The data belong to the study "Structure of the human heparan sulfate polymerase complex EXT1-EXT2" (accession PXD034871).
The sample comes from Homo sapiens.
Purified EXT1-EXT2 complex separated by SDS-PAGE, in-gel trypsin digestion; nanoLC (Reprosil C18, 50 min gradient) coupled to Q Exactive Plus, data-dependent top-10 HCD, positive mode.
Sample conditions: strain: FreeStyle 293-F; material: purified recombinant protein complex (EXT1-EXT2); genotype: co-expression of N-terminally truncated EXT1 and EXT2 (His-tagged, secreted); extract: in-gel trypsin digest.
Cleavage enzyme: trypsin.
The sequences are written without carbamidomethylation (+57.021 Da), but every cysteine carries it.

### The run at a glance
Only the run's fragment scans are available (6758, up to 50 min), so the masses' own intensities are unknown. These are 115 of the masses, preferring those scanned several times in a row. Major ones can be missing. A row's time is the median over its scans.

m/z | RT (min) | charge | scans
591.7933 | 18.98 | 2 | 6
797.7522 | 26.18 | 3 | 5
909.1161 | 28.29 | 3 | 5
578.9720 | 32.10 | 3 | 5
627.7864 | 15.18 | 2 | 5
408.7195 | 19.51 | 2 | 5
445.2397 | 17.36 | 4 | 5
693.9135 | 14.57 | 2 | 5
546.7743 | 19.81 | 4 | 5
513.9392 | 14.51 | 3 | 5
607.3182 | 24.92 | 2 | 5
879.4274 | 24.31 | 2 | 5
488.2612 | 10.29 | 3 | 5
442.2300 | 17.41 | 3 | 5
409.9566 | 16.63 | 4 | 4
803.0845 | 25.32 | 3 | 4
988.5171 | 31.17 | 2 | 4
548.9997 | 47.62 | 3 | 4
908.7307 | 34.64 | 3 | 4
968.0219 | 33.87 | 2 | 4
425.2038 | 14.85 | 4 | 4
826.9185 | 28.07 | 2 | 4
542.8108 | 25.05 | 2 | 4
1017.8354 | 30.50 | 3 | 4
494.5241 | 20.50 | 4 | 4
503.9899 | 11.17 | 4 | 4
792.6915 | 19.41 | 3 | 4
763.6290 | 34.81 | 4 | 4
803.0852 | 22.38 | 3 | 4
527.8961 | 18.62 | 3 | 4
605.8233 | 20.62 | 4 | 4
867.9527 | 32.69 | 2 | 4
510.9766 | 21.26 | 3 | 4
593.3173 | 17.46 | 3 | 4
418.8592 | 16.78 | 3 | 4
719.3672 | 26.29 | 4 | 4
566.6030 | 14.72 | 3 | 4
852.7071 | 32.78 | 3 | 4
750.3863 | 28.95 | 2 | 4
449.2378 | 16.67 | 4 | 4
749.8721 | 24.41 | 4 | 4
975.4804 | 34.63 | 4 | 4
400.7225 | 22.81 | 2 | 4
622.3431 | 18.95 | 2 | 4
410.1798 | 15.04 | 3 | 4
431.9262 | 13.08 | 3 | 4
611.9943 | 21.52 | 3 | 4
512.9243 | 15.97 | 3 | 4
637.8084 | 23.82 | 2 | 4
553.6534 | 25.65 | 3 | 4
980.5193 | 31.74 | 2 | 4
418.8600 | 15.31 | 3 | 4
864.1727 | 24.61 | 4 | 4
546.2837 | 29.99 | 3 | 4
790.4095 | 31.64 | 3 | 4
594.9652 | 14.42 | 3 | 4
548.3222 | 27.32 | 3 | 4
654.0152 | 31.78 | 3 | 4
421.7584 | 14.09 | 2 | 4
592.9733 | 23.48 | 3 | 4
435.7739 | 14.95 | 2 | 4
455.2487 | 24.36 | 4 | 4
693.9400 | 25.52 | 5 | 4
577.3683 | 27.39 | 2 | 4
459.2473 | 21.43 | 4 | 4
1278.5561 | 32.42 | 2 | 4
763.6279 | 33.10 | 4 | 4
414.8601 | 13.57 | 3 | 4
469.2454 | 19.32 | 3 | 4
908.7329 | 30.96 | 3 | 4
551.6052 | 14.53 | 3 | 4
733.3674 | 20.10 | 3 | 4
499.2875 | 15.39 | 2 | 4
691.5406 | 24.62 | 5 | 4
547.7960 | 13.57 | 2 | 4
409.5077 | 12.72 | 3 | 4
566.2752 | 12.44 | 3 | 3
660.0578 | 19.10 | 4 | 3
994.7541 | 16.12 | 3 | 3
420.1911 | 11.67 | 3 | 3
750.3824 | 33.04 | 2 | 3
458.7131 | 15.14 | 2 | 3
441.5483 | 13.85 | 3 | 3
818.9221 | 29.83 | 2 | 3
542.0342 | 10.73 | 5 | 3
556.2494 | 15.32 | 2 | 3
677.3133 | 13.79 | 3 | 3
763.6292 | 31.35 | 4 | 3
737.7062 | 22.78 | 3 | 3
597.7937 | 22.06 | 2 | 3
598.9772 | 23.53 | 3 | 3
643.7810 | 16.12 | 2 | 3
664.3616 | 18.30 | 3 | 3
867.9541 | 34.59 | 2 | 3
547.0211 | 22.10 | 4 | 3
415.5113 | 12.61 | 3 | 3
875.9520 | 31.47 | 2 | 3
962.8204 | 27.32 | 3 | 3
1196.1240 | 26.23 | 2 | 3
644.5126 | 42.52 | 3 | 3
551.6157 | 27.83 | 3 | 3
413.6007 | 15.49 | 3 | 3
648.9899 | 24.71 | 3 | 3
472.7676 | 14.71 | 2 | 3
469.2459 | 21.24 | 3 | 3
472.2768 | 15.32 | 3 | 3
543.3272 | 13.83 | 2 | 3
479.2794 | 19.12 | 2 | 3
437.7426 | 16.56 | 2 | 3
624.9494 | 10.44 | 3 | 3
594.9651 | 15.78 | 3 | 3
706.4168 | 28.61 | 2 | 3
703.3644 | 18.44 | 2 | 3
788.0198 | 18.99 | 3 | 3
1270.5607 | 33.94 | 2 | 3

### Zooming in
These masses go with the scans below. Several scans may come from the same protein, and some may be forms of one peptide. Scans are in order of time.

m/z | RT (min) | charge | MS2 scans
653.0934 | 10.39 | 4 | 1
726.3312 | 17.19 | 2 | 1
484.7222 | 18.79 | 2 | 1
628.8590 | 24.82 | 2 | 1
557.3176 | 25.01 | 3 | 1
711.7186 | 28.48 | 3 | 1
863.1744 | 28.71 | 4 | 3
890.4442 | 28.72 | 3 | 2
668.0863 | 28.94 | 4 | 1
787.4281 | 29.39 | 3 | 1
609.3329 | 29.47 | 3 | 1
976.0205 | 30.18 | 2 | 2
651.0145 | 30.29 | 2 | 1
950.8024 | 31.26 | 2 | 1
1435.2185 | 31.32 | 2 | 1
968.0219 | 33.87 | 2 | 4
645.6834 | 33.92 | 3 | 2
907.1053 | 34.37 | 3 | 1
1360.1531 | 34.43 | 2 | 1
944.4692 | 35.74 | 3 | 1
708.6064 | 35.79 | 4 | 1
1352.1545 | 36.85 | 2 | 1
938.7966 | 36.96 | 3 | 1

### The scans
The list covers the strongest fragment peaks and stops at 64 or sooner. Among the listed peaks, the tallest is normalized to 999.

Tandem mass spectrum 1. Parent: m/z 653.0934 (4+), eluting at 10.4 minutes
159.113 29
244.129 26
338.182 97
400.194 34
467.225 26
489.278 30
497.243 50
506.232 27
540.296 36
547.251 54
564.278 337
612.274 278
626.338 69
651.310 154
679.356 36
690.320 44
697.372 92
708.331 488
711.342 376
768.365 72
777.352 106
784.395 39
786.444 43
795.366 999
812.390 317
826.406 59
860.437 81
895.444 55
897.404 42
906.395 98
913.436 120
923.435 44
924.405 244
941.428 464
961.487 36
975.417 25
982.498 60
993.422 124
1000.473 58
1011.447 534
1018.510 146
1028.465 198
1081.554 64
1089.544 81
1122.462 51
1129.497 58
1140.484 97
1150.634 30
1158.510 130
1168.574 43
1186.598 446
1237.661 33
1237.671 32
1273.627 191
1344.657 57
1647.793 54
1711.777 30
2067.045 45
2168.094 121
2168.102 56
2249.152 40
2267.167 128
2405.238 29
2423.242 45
Top candidate: SVGVVTTTRVQHASPAGTYAHTVNR
Estimated probability: 99%
Protein: Alkaline phosphatase, placental type (ALPP, P05187) (or a close relative)
Peak labels:
a_2: 159.113
b_3: 244.129
int HTV: 338.182
y_4: 489.278
y_5: 626.338
y_6: 697.372
y_7: 860.437
y_8: 961.487
y_9: 1018.510
y_10: 1089.544
y_11: 1186.598
y_12: 1273.627
y_13: 1344.657
y_19: 2067.045
y_20: 2168.094
y_21-H2O: 2249.152
y_21: 2267.167
y_23-H2O: 2405.238
y_23: 2423.242

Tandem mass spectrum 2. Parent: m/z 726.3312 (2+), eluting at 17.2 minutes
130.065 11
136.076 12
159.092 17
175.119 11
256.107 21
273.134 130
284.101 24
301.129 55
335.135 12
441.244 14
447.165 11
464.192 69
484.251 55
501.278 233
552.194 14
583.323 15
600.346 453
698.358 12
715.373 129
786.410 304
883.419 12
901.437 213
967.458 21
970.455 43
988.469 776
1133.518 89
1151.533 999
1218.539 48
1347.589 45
Top candidate: NWYSDADVPASAR
Estimated probability: 99%
Protein: Alkaline phosphatase, placental type (ALPP, P05187) (or a close relative)
Peak labels:
immonium Y: 136.076
immonium W: 159.092
y_1: 175.119
a_2: 273.134
b_2-NH3: 284.101
b_2: 301.129
b_3-NH3: 447.165
b_3: 464.192
y_5-NH3: 484.251
y_5: 501.278
y_6-NH3: 583.323
y_6: 600.346
y_7: 715.373
y_8: 786.410
y_9-H2O: 883.419
y_9: 901.437
y_10-H2O: 970.455
y_10: 988.469
y_11-H2O: 1133.518
y_11: 1151.533

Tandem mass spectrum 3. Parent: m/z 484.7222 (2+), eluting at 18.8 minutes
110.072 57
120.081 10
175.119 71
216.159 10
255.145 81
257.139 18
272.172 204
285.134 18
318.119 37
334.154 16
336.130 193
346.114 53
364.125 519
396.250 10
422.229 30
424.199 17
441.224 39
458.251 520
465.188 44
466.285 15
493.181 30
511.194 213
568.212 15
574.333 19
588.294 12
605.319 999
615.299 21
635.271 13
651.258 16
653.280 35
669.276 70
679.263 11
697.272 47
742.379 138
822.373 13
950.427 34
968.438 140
Top candidate: no reliable match

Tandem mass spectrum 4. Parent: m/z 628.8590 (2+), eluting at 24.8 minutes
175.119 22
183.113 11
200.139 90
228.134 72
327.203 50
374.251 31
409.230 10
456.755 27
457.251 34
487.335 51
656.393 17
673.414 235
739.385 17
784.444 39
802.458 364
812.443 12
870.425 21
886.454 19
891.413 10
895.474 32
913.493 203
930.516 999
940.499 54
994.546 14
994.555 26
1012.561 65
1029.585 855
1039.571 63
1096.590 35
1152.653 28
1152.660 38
Top candidate: NLVQEWLAKR
Estimated probability: 99%
Protein: Alkaline phosphatase, placental type (ALPP, P05187)
Peak labels:
y_1: 175.119
a_2: 200.139
b_2: 228.134
b_3: 327.203
y_3: 374.251
y_7-H2O^2: 456.755
y_7-NH3^2: 457.251
y_4: 487.335
y_5-NH3: 656.393
y_5: 673.414
y_6-H2O: 784.444
y_6: 802.458
y_7-NH3: 913.493
y_7: 930.516
y_8-NH3: 1012.561
y_8: 1029.585

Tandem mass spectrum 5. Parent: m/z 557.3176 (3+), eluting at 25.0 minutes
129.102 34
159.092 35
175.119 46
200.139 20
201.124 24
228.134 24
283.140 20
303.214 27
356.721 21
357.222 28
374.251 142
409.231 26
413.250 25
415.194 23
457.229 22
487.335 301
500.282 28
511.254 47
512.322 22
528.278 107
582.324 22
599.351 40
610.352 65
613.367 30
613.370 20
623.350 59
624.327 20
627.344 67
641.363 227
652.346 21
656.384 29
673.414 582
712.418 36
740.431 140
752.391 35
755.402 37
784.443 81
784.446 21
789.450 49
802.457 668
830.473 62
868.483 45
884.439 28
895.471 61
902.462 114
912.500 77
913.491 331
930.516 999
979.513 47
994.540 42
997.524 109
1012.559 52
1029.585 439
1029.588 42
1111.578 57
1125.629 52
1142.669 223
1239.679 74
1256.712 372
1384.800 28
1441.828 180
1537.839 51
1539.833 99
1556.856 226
Against scan 4, this peptide measures about 413.23 Da heavier. The peaks in common include scan 4's y_1, y_3, y_4, y_5, y_6, y_7 and y_8. Moved by the same mass: scan 4's b_2 to 641.363 (b_6 here), b_3 to 740.431 (b_7 here).
Top candidate: LDGKNLVQEWLAKR
Estimated probability: 99%
Protein: Alkaline phosphatase, placental type (ALPP, P05187)
Peak labels:
immonium W: 159.092
y_1: 175.119
int AK: 200.139
a_2: 201.124
int NL: 228.134
y_2: 303.214
y_3-NH3: 357.222
y_3: 374.251
int GKNL: 413.250
int DGKN: 415.194
y_4: 487.335
a_5: 500.282
b_5-NH3: 511.254
b_5: 528.278
a_6: 613.367
b_6-H2O: 623.350
b_6: 641.363
y_5-NH3: 656.384
y_5: 673.414
y_12-H2O^2: 712.418
b_7: 740.431
y_6-H2O: 784.446
y_6: 802.457
b_8: 868.483
y_7-H2O: 912.500
y_7-NH3: 913.491
y_7: 930.516
b_9-H2O: 979.513
b_9: 997.524
y_8-NH3: 1012.559
y_8: 1029.585
y_9: 1142.669
y_10-NH3: 1239.679
y_10: 1256.712
y_11: 1384.800
y_12: 1441.828
y_13-NH3: 1539.833
y_13: 1556.856

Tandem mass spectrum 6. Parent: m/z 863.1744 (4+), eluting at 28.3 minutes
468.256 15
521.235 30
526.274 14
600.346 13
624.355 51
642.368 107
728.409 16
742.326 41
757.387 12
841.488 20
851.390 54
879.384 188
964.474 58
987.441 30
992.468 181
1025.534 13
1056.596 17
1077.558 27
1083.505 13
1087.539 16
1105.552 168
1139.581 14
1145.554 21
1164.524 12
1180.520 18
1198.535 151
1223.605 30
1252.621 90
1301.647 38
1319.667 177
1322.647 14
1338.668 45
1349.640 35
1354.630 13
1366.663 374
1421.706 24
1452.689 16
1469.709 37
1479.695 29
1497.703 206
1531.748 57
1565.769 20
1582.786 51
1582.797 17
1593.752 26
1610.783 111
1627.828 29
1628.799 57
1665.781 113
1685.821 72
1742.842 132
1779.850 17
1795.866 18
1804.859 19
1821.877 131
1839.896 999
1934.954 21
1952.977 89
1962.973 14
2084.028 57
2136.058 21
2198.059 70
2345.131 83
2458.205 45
Top candidate: unidentified

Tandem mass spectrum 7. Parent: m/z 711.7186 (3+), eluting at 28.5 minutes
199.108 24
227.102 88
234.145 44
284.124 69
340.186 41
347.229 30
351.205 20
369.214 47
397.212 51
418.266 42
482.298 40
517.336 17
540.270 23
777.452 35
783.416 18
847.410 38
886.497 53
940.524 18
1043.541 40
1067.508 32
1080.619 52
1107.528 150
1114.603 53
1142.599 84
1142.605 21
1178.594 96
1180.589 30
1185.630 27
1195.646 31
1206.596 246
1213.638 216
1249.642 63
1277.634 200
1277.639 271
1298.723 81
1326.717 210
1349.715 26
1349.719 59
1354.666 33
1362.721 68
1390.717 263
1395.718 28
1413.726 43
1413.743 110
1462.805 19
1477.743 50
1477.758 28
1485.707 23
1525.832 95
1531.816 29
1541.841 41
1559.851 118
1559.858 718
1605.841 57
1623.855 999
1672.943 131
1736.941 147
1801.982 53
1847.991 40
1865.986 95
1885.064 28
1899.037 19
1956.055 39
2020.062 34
Top candidate: LGPEIPLAM[Oxidation]DRFPYVALSK
Estimated probability: 99%
Protein: Alkaline phosphatase, placental type (ALPP, P05187)
Peak labels:
y_2: 234.145
int GPE: 284.124
int PEI: 340.186
y_3: 347.229
a_4: 369.214
b_4: 397.212
y_4: 418.266
y_5: 517.336
y_7: 777.452
y_9: 1080.619
y_10: 1195.646
y_12-CH4SO: 1349.719
y_12-H2O: 1395.718
y_12: 1413.726
y_13-CH4SO: 1462.805
y_14-CH4SO: 1559.858
y_14-H2O: 1605.841
y_14: 1623.855
y_15-CH4SO: 1672.943
y_15: 1736.941
y_16-CH4SO: 1801.982
y_16: 1865.986
y_17-CH4SO: 1899.037
y_18-CH4SO: 1956.055
y_18: 2020.062

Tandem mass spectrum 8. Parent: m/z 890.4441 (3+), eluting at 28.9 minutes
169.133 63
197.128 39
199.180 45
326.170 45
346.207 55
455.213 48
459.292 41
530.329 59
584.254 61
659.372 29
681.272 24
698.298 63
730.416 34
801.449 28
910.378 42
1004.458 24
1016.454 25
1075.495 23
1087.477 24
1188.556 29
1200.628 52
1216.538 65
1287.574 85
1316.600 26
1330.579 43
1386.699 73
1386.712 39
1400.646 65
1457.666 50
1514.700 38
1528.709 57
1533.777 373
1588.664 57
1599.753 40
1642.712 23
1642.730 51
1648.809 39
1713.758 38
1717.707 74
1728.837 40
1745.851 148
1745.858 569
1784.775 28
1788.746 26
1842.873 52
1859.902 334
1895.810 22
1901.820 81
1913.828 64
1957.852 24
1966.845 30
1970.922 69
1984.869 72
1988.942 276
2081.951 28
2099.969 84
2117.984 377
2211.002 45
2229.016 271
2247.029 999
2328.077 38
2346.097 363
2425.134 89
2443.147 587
Top candidate: IIPVEEENPDFWNREAAEALGAAK
Estimated probability: 99%
Protein: Alkaline phosphatase, placental type (ALPP, P05187)
Peak labels:
int PV-CO: 169.133
int PV: 197.128
a_2: 199.180
int PVE: 326.170
y_4: 346.207
int PVEE: 455.213
y_5: 459.292
y_6: 530.329
int PVEEE: 584.254
y_7: 659.372
int PVEEEN: 698.298
y_9: 801.449
y_12: 1200.628
y_13: 1386.712
y_14: 1533.777
y_15: 1648.809
y_16-NH3: 1728.837
y_16: 1745.858
y_17-NH3: 1842.873
y_17: 1859.902
y_18-H2O: 1970.922
y_18: 1988.942
y_19-H2O: 2099.969
y_19: 2117.984
y_20-H2O: 2229.016
y_20: 2247.029
y_21-H2O: 2328.077
y_21: 2346.097
y_22-H2O: 2425.134
y_22: 2443.147

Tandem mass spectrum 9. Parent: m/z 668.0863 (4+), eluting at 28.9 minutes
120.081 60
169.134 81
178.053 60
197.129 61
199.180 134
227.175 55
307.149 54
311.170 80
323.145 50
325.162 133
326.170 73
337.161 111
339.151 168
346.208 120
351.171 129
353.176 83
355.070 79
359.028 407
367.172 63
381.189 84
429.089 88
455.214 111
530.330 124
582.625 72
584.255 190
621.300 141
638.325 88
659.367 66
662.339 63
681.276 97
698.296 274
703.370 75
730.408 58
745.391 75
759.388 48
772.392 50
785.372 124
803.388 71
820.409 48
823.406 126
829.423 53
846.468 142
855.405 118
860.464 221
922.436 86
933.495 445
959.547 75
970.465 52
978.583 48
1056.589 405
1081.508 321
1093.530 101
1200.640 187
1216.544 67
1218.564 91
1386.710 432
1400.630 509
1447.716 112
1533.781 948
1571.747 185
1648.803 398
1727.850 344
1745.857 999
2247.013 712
Same neutral mass as scan 8, in a different charge state and at about the same time. Recurring here: that scan's y_6, y_7, y_12, y_13, y_14, y_15, y_16 and y_20.
Top candidate: IIPVEEENPDFWNREAAEALGAAK
Estimated probability: 90%
Protein: Alkaline phosphatase, placental type (ALPP, P05187)
Peak labels:
immonium F: 120.081
int PV-CO: 169.134
int PV: 197.129
a_2: 199.180
b_2: 227.175
int PVE: 326.170
y_4: 346.208
int PVEE: 455.214
y_6: 530.330
y_16^3: 582.625
int PVEEE: 584.255
y_7: 659.367
int PVEEEN: 698.296
y_8: 730.408
b_16^2: 970.465
y_12: 1200.640
y_13: 1386.710
y_14: 1533.781
y_15: 1648.803
y_16-H2O: 1727.850
y_16: 1745.857
y_20: 2247.013

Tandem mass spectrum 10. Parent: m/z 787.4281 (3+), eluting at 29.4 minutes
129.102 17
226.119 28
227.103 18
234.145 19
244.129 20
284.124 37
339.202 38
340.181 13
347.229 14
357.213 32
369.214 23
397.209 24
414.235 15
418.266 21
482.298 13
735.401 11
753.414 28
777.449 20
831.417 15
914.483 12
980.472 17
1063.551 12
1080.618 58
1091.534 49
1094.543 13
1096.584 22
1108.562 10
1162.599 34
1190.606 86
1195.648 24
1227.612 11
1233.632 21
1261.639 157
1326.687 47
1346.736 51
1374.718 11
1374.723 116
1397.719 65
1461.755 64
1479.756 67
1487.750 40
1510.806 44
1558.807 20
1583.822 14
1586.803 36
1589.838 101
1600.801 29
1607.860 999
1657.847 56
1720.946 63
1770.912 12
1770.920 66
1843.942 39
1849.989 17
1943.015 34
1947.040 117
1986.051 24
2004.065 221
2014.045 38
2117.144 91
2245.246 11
Compared with scan 7, the neutral mass is about 227.13 Da heavier. Shared peaks include scan 7's y_2, y_3, y_4, y_7, y_9 and y_10.
Top candidate: DKLGPEIPLAMDRFPYVALSK
Estimated probability: 99%
Protein: Alkaline phosphatase, placental type (ALPP, P05187)
Peak labels:
y_1-H2O: 129.102
b_2-H2O: 226.119
b_2-NH3: 227.103
y_2: 234.145
b_2: 244.129
int GPE: 284.124
b_3-H2O: 339.202
y_3: 347.229
b_3: 357.213
b_4-NH3: 397.209
b_4: 414.235
y_4: 418.266
b_7-H2O: 735.401
b_7: 753.414
y_7: 777.449
y_9: 1080.618
y_10: 1195.648
y_11: 1326.687
y_12: 1397.719
y_13: 1510.806
b_14: 1583.822
y_14-H2O: 1589.838
y_14: 1607.860
y_15: 1720.946
b_16: 1843.942
y_16: 1849.989
b_17: 1943.015
y_17: 1947.040
y_18-H2O: 1986.051
y_18: 2004.065
b_18: 2014.045
y_19: 2117.144
y_20: 2245.246

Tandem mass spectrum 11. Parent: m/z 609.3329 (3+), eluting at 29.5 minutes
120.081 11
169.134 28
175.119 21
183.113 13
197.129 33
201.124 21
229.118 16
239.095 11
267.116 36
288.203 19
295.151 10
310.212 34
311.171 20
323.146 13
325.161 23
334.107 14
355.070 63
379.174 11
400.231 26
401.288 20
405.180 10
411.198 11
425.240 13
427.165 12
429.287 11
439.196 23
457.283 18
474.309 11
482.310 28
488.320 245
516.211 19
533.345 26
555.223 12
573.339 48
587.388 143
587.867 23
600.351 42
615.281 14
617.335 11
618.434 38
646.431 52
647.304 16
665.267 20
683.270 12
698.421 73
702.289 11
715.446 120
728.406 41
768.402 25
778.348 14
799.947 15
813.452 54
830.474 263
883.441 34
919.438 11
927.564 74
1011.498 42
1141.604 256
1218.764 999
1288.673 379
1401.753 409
Top candidate: no peptide assigned

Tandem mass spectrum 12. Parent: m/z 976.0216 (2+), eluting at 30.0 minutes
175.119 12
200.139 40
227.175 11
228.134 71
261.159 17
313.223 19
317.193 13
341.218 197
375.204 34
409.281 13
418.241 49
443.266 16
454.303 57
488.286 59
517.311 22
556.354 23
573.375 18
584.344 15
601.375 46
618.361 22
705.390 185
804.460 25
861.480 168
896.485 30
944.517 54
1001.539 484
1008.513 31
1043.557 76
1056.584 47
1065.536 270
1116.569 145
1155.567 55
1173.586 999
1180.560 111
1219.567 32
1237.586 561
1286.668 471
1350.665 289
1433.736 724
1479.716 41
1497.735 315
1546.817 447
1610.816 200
Top candidate: NLIIFLGDGM[Oxidation]GVSTVTAAR
Estimated probability: 99%
Protein: Alkaline phosphatase, placental type (ALPP, P05187) (or a close relative)
Peak labels:
y_1: 175.119
a_2: 200.139
int LI: 227.175
b_2: 228.134
int IF: 261.159
a_3: 313.223
y_3: 317.193
b_3: 341.218
y_4: 418.241
b_4: 454.303
y_5: 517.311
a_5: 573.375
b_5-NH3: 584.344
b_5: 601.375
y_6: 618.361
y_7: 705.390
y_8: 804.460
y_9: 861.480
y_10-CH4SO: 944.517
y_11-CH4SO: 1001.539
y_10: 1008.513
y_11: 1065.536
y_12-CH4SO: 1116.569
y_13-CH4SO: 1173.586
y_12: 1180.560
y_13-H2O: 1219.567
y_13: 1237.586
y_14-CH4SO: 1286.668
y_14: 1350.665
y_15-CH4SO: 1433.736
y_15-H2O: 1479.716
y_15: 1497.735
y_16-CH4SO: 1546.817
y_16: 1610.816

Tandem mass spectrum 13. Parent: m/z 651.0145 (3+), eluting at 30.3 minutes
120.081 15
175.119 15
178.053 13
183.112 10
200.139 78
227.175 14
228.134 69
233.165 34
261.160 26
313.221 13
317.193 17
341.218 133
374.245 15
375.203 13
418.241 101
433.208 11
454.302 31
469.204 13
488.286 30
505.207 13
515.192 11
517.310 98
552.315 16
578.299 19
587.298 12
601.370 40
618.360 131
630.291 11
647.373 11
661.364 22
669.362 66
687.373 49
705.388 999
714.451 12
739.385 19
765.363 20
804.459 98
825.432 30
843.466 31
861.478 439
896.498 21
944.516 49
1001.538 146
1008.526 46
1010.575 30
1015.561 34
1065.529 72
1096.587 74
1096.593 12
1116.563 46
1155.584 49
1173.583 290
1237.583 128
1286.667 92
The same neutral mass as scan 12, in a different charge state and at about the same time. The peaks in common include that scan's y_4, y_5, y_6, y_7, y_8, y_9, y_11 and y_13.
Top candidate: NLIIFLGDGM[Oxidation]GVSTVTAAR
Estimated probability: 99%
Protein: Alkaline phosphatase, placental type (ALPP, P05187) (or a close relative)
Peak labels:
immonium F: 120.081
y_1: 175.119
a_2: 200.139
int LI: 227.175
b_2: 228.134
int IF-CO: 233.165
int IF: 261.160
a_3: 313.221
y_3: 317.193
b_3: 341.218
int IIF: 374.245
y_4: 418.241
int FLGD: 433.208
b_4: 454.302
y_5: 517.310
b_5: 601.370
y_6: 618.360
y_7-H2O: 687.373
y_7: 705.388
b_6: 714.451
y_8: 804.459
y_9-H2O: 843.466
y_9: 861.478
y_10-CH4SO: 944.516
y_11-CH4SO: 1001.538
y_11: 1065.529
y_12-CH4SO: 1116.563
y_13-CH4SO: 1173.583
y_13: 1237.583
y_14-CH4SO: 1286.667

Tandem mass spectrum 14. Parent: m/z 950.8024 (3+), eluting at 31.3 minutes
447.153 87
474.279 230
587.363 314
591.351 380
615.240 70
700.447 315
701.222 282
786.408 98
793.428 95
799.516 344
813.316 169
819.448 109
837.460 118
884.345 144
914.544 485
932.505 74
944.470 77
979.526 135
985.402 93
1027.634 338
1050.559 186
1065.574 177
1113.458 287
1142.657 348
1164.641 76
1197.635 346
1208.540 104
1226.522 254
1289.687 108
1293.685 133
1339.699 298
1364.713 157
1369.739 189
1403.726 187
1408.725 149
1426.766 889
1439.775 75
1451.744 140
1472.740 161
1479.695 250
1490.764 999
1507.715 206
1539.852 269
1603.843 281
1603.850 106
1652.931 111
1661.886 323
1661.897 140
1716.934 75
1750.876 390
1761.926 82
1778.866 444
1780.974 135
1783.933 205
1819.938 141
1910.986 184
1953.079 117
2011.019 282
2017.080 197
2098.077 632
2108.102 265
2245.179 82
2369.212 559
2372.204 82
Top candidate: QEGCQDIATQLISNM[Oxidation]DIDVILGGGRK picked at isotope +3
Estimated probability: 98%
Protein: Alkaline phosphatase, placental type (ALPP, P05187) (or a close relative)
Peak labels:
y_5: 474.279
y_6: 587.363
y_7: 700.447
b_6-NH3: 701.222
y_15-H2O^2: 793.428
y_8: 799.516
b_7-H2O: 813.316
y_9: 914.544
b_9-H2O: 985.402
y_10: 1027.634
y_20^2: 1065.574
b_10-H2O: 1113.458
y_11: 1142.657
y_12: 1289.687
y_13: 1403.726
y_14-CH4SO: 1426.766
y_14: 1490.764
y_15-CH4SO: 1539.852
y_15: 1603.850
y_16-CH4SO: 1652.931
y_16: 1716.934
y_19-CH4SO: 1953.079
y_19: 2017.080
y_21: 2245.179

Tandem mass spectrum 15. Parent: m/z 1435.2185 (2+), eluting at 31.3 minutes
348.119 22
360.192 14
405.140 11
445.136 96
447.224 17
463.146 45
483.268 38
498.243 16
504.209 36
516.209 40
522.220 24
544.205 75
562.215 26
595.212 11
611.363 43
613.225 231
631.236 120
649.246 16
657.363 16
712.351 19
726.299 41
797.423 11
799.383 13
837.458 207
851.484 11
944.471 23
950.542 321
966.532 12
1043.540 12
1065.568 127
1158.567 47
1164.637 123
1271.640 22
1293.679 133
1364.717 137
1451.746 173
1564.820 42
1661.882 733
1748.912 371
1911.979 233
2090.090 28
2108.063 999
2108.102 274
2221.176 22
Top candidate: unidentified

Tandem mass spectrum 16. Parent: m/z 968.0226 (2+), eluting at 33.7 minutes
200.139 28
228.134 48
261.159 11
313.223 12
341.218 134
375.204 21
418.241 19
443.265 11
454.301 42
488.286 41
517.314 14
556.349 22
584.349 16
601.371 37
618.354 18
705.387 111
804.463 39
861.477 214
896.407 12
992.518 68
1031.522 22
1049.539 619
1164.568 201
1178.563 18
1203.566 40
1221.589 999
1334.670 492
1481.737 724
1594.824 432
Compared with scan 13, this peptide measures about 15.99 Da lighter. The peaks in common include scan 13's b_4, b_5, y_4, y_5, y_6, y_7, y_8 and y_9. Shifted by that mass: scan 13's y_11 to 1049.539, y_13 to 1221.589.
Top candidate: NLIIFLGDGMGVSTVTAAR
Estimated probability: 99%
Protein: Alkaline phosphatase, placental type (ALPP, P05187) (or a close relative)
Peak labels:
a_2: 200.139
b_2: 228.134
int IF: 261.159
a_3: 313.223
b_3: 341.218
y_4: 418.241
b_4: 454.301
y_5: 517.314
b_5-NH3: 584.349
b_5: 601.371
y_6: 618.354
y_7: 705.387
y_8: 804.463
y_9: 861.477
y_10: 992.518
y_11-H2O: 1031.522
y_11: 1049.539
y_12: 1164.568
y_13: 1221.589
y_14: 1334.670
y_15: 1481.737
y_16: 1594.824

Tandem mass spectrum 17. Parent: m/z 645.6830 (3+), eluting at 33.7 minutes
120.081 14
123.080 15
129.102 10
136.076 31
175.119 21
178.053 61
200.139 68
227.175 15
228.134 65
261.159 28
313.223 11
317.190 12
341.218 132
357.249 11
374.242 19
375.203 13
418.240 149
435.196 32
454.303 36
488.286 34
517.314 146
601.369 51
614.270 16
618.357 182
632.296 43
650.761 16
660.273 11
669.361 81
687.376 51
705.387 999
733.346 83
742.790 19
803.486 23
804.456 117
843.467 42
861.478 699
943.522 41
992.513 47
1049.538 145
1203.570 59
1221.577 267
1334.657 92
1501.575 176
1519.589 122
The same neutral mass as scan 16, in a different charge state and at about the same time. Recurring here: that scan's y_6, y_7, y_8, y_9, y_10, y_11, y_13 and y_14.
Top candidate: NLIIFLGDGMGVSTVTAAR
Estimated probability: 99%
Protein: Alkaline phosphatase, placental type (ALPP, P05187) (or a close relative)
Peak labels:
immonium F: 120.081
y_1: 175.119
a_2: 200.139
int LI: 227.175
b_2: 228.134
int IF: 261.159
a_3: 313.223
y_3: 317.190
b_3: 341.218
int IIF: 374.242
y_4: 418.240
b_4: 454.303
y_5: 517.314
b_5: 601.369
y_6: 618.357
y_7-H2O: 687.376
y_7: 705.387
y_8: 804.456
y_9-H2O: 843.467
y_9: 861.478
b_9: 943.522
y_10: 992.513
y_11: 1049.538
y_13-H2O: 1203.570
y_13: 1221.577
y_14: 1334.657

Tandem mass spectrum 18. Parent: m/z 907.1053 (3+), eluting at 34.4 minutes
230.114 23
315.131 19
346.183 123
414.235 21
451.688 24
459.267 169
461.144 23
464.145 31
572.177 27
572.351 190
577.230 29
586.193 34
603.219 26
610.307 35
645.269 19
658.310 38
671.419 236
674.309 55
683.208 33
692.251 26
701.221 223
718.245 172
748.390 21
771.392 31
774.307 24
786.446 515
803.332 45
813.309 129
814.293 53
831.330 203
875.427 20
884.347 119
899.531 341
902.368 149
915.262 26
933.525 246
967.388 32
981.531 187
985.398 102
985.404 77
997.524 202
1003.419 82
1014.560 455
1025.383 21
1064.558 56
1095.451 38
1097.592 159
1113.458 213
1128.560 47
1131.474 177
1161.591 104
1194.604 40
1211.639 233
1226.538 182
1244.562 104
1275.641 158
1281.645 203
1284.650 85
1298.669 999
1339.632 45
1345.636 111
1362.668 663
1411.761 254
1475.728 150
Top candidate: QEGCQDIATQLISNM[Oxidation]DIDVILGGGR
Estimated probability: 99%
Protein: Alkaline phosphatase, placental type (ALPP, P05187) (or a close relative)
Peak labels:
a_2: 230.114
b_3: 315.131
y_4: 346.183
int IATQ: 414.235
y_5: 459.267
int GCQD: 461.144
int SNM[Oxidation]D: 464.145
y_6: 572.351
b_5-NH3: 586.193
b_5: 603.219
y_7: 671.419
b_6-NH3: 701.221
b_6: 718.245
y_8: 786.446
a_7: 803.332
b_7: 831.330
y_9: 899.531
b_8: 902.368
b_9-H2O: 985.404
y_10-NH3: 997.524
b_9: 1003.419
y_10: 1014.560
y_11-CH4SO: 1097.592
b_10-H2O: 1113.458
b_10: 1131.474
y_11: 1161.591
y_12-CH4SO: 1211.639
b_11-H2O: 1226.538
b_11: 1244.562
y_12: 1275.641
y_13-CH4SO: 1298.669
b_12-H2O: 1339.632
y_13-NH3: 1345.636
y_13: 1362.668
y_14-CH4SO: 1411.761

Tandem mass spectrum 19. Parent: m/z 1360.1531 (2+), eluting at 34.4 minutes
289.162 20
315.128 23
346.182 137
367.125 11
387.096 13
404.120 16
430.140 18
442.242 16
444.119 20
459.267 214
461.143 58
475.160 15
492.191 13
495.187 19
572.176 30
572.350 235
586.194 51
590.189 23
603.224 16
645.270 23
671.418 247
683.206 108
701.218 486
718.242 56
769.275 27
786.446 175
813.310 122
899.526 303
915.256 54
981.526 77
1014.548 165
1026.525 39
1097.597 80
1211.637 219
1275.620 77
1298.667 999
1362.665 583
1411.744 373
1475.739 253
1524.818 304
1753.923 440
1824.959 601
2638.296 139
Same neutral mass as scan 18, at another charge and at about the same time. Shared peaks include that scan's y_5, y_6, y_7, y_8, y_9, y_10, y_12 and y_13.
Top candidate: QEGCQDIATQLISNM[Oxidation]DIDVILGGGR
Estimated probability: 99%
Protein: Alkaline phosphatase, placental type (ALPP, P05187) (or a close relative)
Peak labels:
y_3: 289.162
b_3: 315.128
y_4: 346.182
int CQD: 404.120
y_5-NH3: 442.242
y_5: 459.267
int GCQD: 461.143
b_4: 475.160
y_6: 572.350
b_5-NH3: 586.194
b_5: 603.224
y_7: 671.418
b_6-NH3: 701.218
b_6: 718.242
y_8: 786.446
b_7-H2O: 813.310
y_9: 899.526
y_10: 1014.548
y_11-CH4SO: 1097.597
y_12-CH4SO: 1211.637
y_12: 1275.620
y_13-CH4SO: 1298.667
y_13: 1362.665
y_14-CH4SO: 1411.744
y_14: 1475.739

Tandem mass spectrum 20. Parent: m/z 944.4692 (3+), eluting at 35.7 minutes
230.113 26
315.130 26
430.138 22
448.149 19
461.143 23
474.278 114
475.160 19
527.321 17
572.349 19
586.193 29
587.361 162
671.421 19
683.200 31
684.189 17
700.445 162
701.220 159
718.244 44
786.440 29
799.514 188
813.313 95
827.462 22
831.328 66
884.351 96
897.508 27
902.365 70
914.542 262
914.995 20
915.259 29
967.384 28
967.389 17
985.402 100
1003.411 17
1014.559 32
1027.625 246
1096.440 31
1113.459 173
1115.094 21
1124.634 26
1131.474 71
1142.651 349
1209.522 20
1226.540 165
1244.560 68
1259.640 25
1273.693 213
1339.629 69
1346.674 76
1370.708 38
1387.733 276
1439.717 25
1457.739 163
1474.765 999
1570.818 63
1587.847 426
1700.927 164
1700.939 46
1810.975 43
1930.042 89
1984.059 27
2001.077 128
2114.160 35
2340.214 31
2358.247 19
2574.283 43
Relative to scan 18, this peptide measures about 112.09 Da heavier. Recurring here: scan 18's b_3, b_6, b_7, b_8, b_9, b_10 and b_11. Moved by the same mass: scan 18's y_11 to 1273.693 (y_12 here), y_12 to 1387.733 (y_13 here), y_13 to 1474.765 (y_14 here).
Top candidate: QEGCQDIATQLISNMDIDVILGGGRK
Estimated probability: 99%
Protein: Alkaline phosphatase, placental type (ALPP, P05187) (or a close relative)
Peak labels:
a_2: 230.113
b_3: 315.130
int SNMD: 448.149
int GCQD: 461.143
y_5: 474.278
b_4: 475.160
b_5-NH3: 586.193
y_6: 587.361
y_7: 700.445
b_6-NH3: 701.220
b_6: 718.244
y_8: 799.514
b_7-H2O: 813.313
b_7: 831.328
b_8-H2O: 884.351
y_9-NH3: 897.508
b_8: 902.365
y_9: 914.542
y_17^2: 914.995
b_9-H2O: 985.402
b_9: 1003.411
y_10: 1027.625
b_10-H2O: 1113.459
y_21^2: 1115.094
y_11-H2O: 1124.634
b_10: 1131.474
y_11: 1142.651
b_11-H2O: 1226.540
b_11: 1244.560
y_12: 1273.693
b_12-H2O: 1339.629
y_13-NH3: 1370.708
y_13: 1387.733
y_14-NH3: 1457.739
y_14: 1474.765
y_15-NH3: 1570.818
y_15: 1587.847
y_16: 1700.939
y_17-H2O: 1810.975
y_18: 1930.042
y_19-NH3: 1984.059
y_19: 2001.077
y_20: 2114.160
y_22-NH3: 2340.214
y_24: 2574.283

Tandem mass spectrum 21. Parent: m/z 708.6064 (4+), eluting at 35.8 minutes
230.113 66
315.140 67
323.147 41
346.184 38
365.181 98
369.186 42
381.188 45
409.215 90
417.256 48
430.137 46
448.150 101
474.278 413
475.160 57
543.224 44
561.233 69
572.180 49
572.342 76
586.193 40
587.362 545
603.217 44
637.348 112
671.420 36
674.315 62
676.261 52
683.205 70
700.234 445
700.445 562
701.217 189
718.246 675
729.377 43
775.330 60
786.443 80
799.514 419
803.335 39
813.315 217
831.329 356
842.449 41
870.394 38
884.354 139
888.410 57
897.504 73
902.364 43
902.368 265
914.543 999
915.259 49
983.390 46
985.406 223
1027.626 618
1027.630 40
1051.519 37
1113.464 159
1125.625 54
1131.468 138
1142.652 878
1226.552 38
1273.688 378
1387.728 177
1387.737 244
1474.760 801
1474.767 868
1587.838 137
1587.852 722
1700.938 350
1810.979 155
Same neutral mass as scan 20, at another charge and at about the same time. Recurring here: scan 20's y_9, y_10, y_11, y_12, y_13, y_14, y_15 and y_16.
Top candidate: QEGCQDIATQLISNMDIDVILGGGRK
Estimated probability: 99%
Protein: Alkaline phosphatase, placental type (ALPP, P05187) (or a close relative)
Peak labels:
a_2: 230.113
y_4: 417.256
int SNMD: 448.150
y_5: 474.278
b_4: 475.160
b_5-NH3: 586.193
y_6: 587.362
b_5: 603.217
y_12^2: 637.348
b_6-H2O: 700.234
y_7: 700.445
b_6-NH3: 701.217
b_6: 718.246
y_14-NH3^2: 729.377
y_8: 799.514
a_7: 803.335
b_7-H2O: 813.315
b_7: 831.329
b_8-H2O: 884.354
b_8: 902.368
y_9: 914.543
b_9-H2O: 985.406
y_10: 1027.626
b_10-H2O: 1113.464
y_11-NH3: 1125.625
b_10: 1131.468
y_11: 1142.652
b_11-H2O: 1226.552
y_12: 1273.688
y_13: 1387.737
y_14: 1474.767
y_15: 1587.852
y_16: 1700.938
y_17-H2O: 1810.979

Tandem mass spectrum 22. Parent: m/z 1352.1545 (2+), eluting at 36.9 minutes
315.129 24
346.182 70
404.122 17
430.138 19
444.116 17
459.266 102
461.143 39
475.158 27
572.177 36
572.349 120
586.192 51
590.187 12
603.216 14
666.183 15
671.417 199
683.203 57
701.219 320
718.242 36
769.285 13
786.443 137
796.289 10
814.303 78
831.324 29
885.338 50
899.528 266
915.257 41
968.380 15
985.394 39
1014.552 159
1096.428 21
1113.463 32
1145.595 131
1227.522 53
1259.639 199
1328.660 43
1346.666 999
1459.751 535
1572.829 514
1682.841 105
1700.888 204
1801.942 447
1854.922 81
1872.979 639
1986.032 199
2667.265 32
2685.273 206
Compared with scan 19, this peptide measures about 16.00 Da lighter. Recurring here: that scan's b_6, y_4, y_5, y_6, y_7, y_8, y_9 and y_10. Moved by the same mass: scan 19's y_12 to 1259.639, y_13 to 1346.666, y_14 to 1459.751.
Top candidate: QEGCQDIATQLISNMDIDVILGGGR
Estimated probability: 99%
Protein: Alkaline phosphatase, placental type (ALPP, P05187) (or a close relative)
Peak labels:
b_3: 315.129
y_4: 346.182
int CQD: 404.122
y_5: 459.266
int GCQD: 461.143
b_4: 475.158
y_6: 572.349
b_5-NH3: 586.192
b_5: 603.216
y_7: 671.417
b_6-NH3: 701.219
b_6: 718.242
y_8: 786.443
b_7-NH3: 814.303
b_7: 831.324
b_8-NH3: 885.338
y_9: 899.528
b_9-H2O: 985.394
y_10: 1014.552
b_10-H2O: 1113.463
y_11: 1145.595
b_11-NH3: 1227.522
y_12: 1259.639
y_13-H2O: 1328.660
y_13: 1346.666
y_14: 1459.751
y_15: 1572.829
y_16: 1700.888
y_17: 1801.942
y_18: 1872.979

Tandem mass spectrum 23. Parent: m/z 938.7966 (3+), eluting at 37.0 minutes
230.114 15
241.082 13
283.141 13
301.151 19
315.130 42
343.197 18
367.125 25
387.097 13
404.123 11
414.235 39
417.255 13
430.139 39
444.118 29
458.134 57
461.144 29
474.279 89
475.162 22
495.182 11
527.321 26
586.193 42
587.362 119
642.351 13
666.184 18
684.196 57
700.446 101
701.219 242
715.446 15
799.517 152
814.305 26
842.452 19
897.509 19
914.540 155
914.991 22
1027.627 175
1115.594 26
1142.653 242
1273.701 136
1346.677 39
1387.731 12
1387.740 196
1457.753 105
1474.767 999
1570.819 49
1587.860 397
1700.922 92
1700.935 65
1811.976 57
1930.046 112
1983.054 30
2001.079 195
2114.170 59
Against scan 20, the neutral mass is about 17.02 Da lighter. The peaks in common include scan 20's y_12, y_13, y_14, y_15, y_16, y_18, y_19 and y_20. Moved by the same mass: that scan's b_4 to 458.134, b_6 to 701.219, b_7 to 814.305.
Top candidate: [Gln->pyro-Glu]-QEGCQDIATQLISNMDIDVILGGGRK
Estimated probability: 99%
Protein: Alkaline phosphatase, placental type (ALPP, P05187) (or a close relative)
Peak labels:
int TQ: 230.114
b_2: 241.082
int ATQ-H2O: 283.141
int ATQ: 301.151
int TQL: 343.197
int CQD: 404.123
int IATQ: 414.235
y_4: 417.255
a_4: 430.139
b_4: 458.134
int GCQD: 461.144
y_5: 474.279
int EGCQ: 475.162
b_5: 586.193
y_6: 587.362
b_6-NH3: 684.196
y_7: 700.446
b_6: 701.219
y_8: 799.517
b_7: 814.305
y_16-NH3^2: 842.452
y_9-NH3: 897.509
y_9: 914.540
y_10: 1027.627
y_11: 1142.653
y_12: 1273.701
y_13: 1387.740
y_14-NH3: 1457.753
y_14: 1474.767
y_15-NH3: 1570.819
y_15: 1587.860
y_16: 1700.935
y_17-NH3: 1811.976
y_18: 1930.046
y_19-H2O: 1983.054
y_19: 2001.079
y_20: 2114.170

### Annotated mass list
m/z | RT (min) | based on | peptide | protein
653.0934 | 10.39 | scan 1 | SVGVVTTTRVQHASPAGTYAHTVNR | ALPP (or a close relative)
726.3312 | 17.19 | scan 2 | NWYSDADVPASAR | ALPP (or a close relative)
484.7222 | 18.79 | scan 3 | no label | -
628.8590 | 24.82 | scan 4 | NLVQEWLAKR | ALPP
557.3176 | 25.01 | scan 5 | LDGKNLVQEWLAKR | ALPP
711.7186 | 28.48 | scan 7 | LGPEIPLAM[Oxidation]DRFPYVALSK | ALPP
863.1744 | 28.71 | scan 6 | no label | -
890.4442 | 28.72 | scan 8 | IIPVEEENPDFWNREAAEALGAAK | ALPP
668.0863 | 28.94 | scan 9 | IIPVEEENPDFWNREAAEALGAAK | ALPP
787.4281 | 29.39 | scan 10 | DKLGPEIPLAMDRFPYVALSK | ALPP
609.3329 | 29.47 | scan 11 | no label | -
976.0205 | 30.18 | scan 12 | NLIIFLGDGM[Oxidation]GVSTVTAAR | ALPP (or a close relative)
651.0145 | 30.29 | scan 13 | NLIIFLGDGM[Oxidation]GVSTVTAAR | ALPP (or a close relative)
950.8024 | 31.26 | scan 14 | QEGCQDIATQLISNM[Oxidation]DIDVILGGGRK picked at isotope +3 | ALPP (or a close relative)
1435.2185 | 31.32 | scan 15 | no label | -
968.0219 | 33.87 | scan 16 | NLIIFLGDGMGVSTVTAAR | ALPP (or a close relative)
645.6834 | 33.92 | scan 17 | NLIIFLGDGMGVSTVTAAR | ALPP (or a close relative)
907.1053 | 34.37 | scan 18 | QEGCQDIATQLISNM[Oxidation]DIDVILGGGR | ALPP (or a close relative)
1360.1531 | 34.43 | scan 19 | QEGCQDIATQLISNM[Oxidation]DIDVILGGGR | ALPP (or a close relative)
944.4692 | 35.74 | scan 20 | QEGCQDIATQLISNMDIDVILGGGRK | ALPP (or a close relative)
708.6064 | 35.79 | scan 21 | QEGCQDIATQLISNMDIDVILGGGRK | ALPP (or a close relative)
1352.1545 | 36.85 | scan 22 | QEGCQDIATQLISNMDIDVILGGGR | ALPP (or a close relative)
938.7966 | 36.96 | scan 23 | [Gln->pyro-Glu]-QEGCQDIATQLISNMDIDVILGGGRK | ALPP (or a close relative)

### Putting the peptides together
- Scans 1, 2, 4, 5, 7, 8, 9, 10, 12, 13, 14, 16, 17, 18, 19, 20, 21, 22 and 23: 10 peptides of Alkaline phosphatase, placental type (ALPP, P05187). These scans cover residues 23-46, 57-75, 83-103, 164-227 and 250-263 of its 535 residues. 5 of the peptides could also come from a close relative.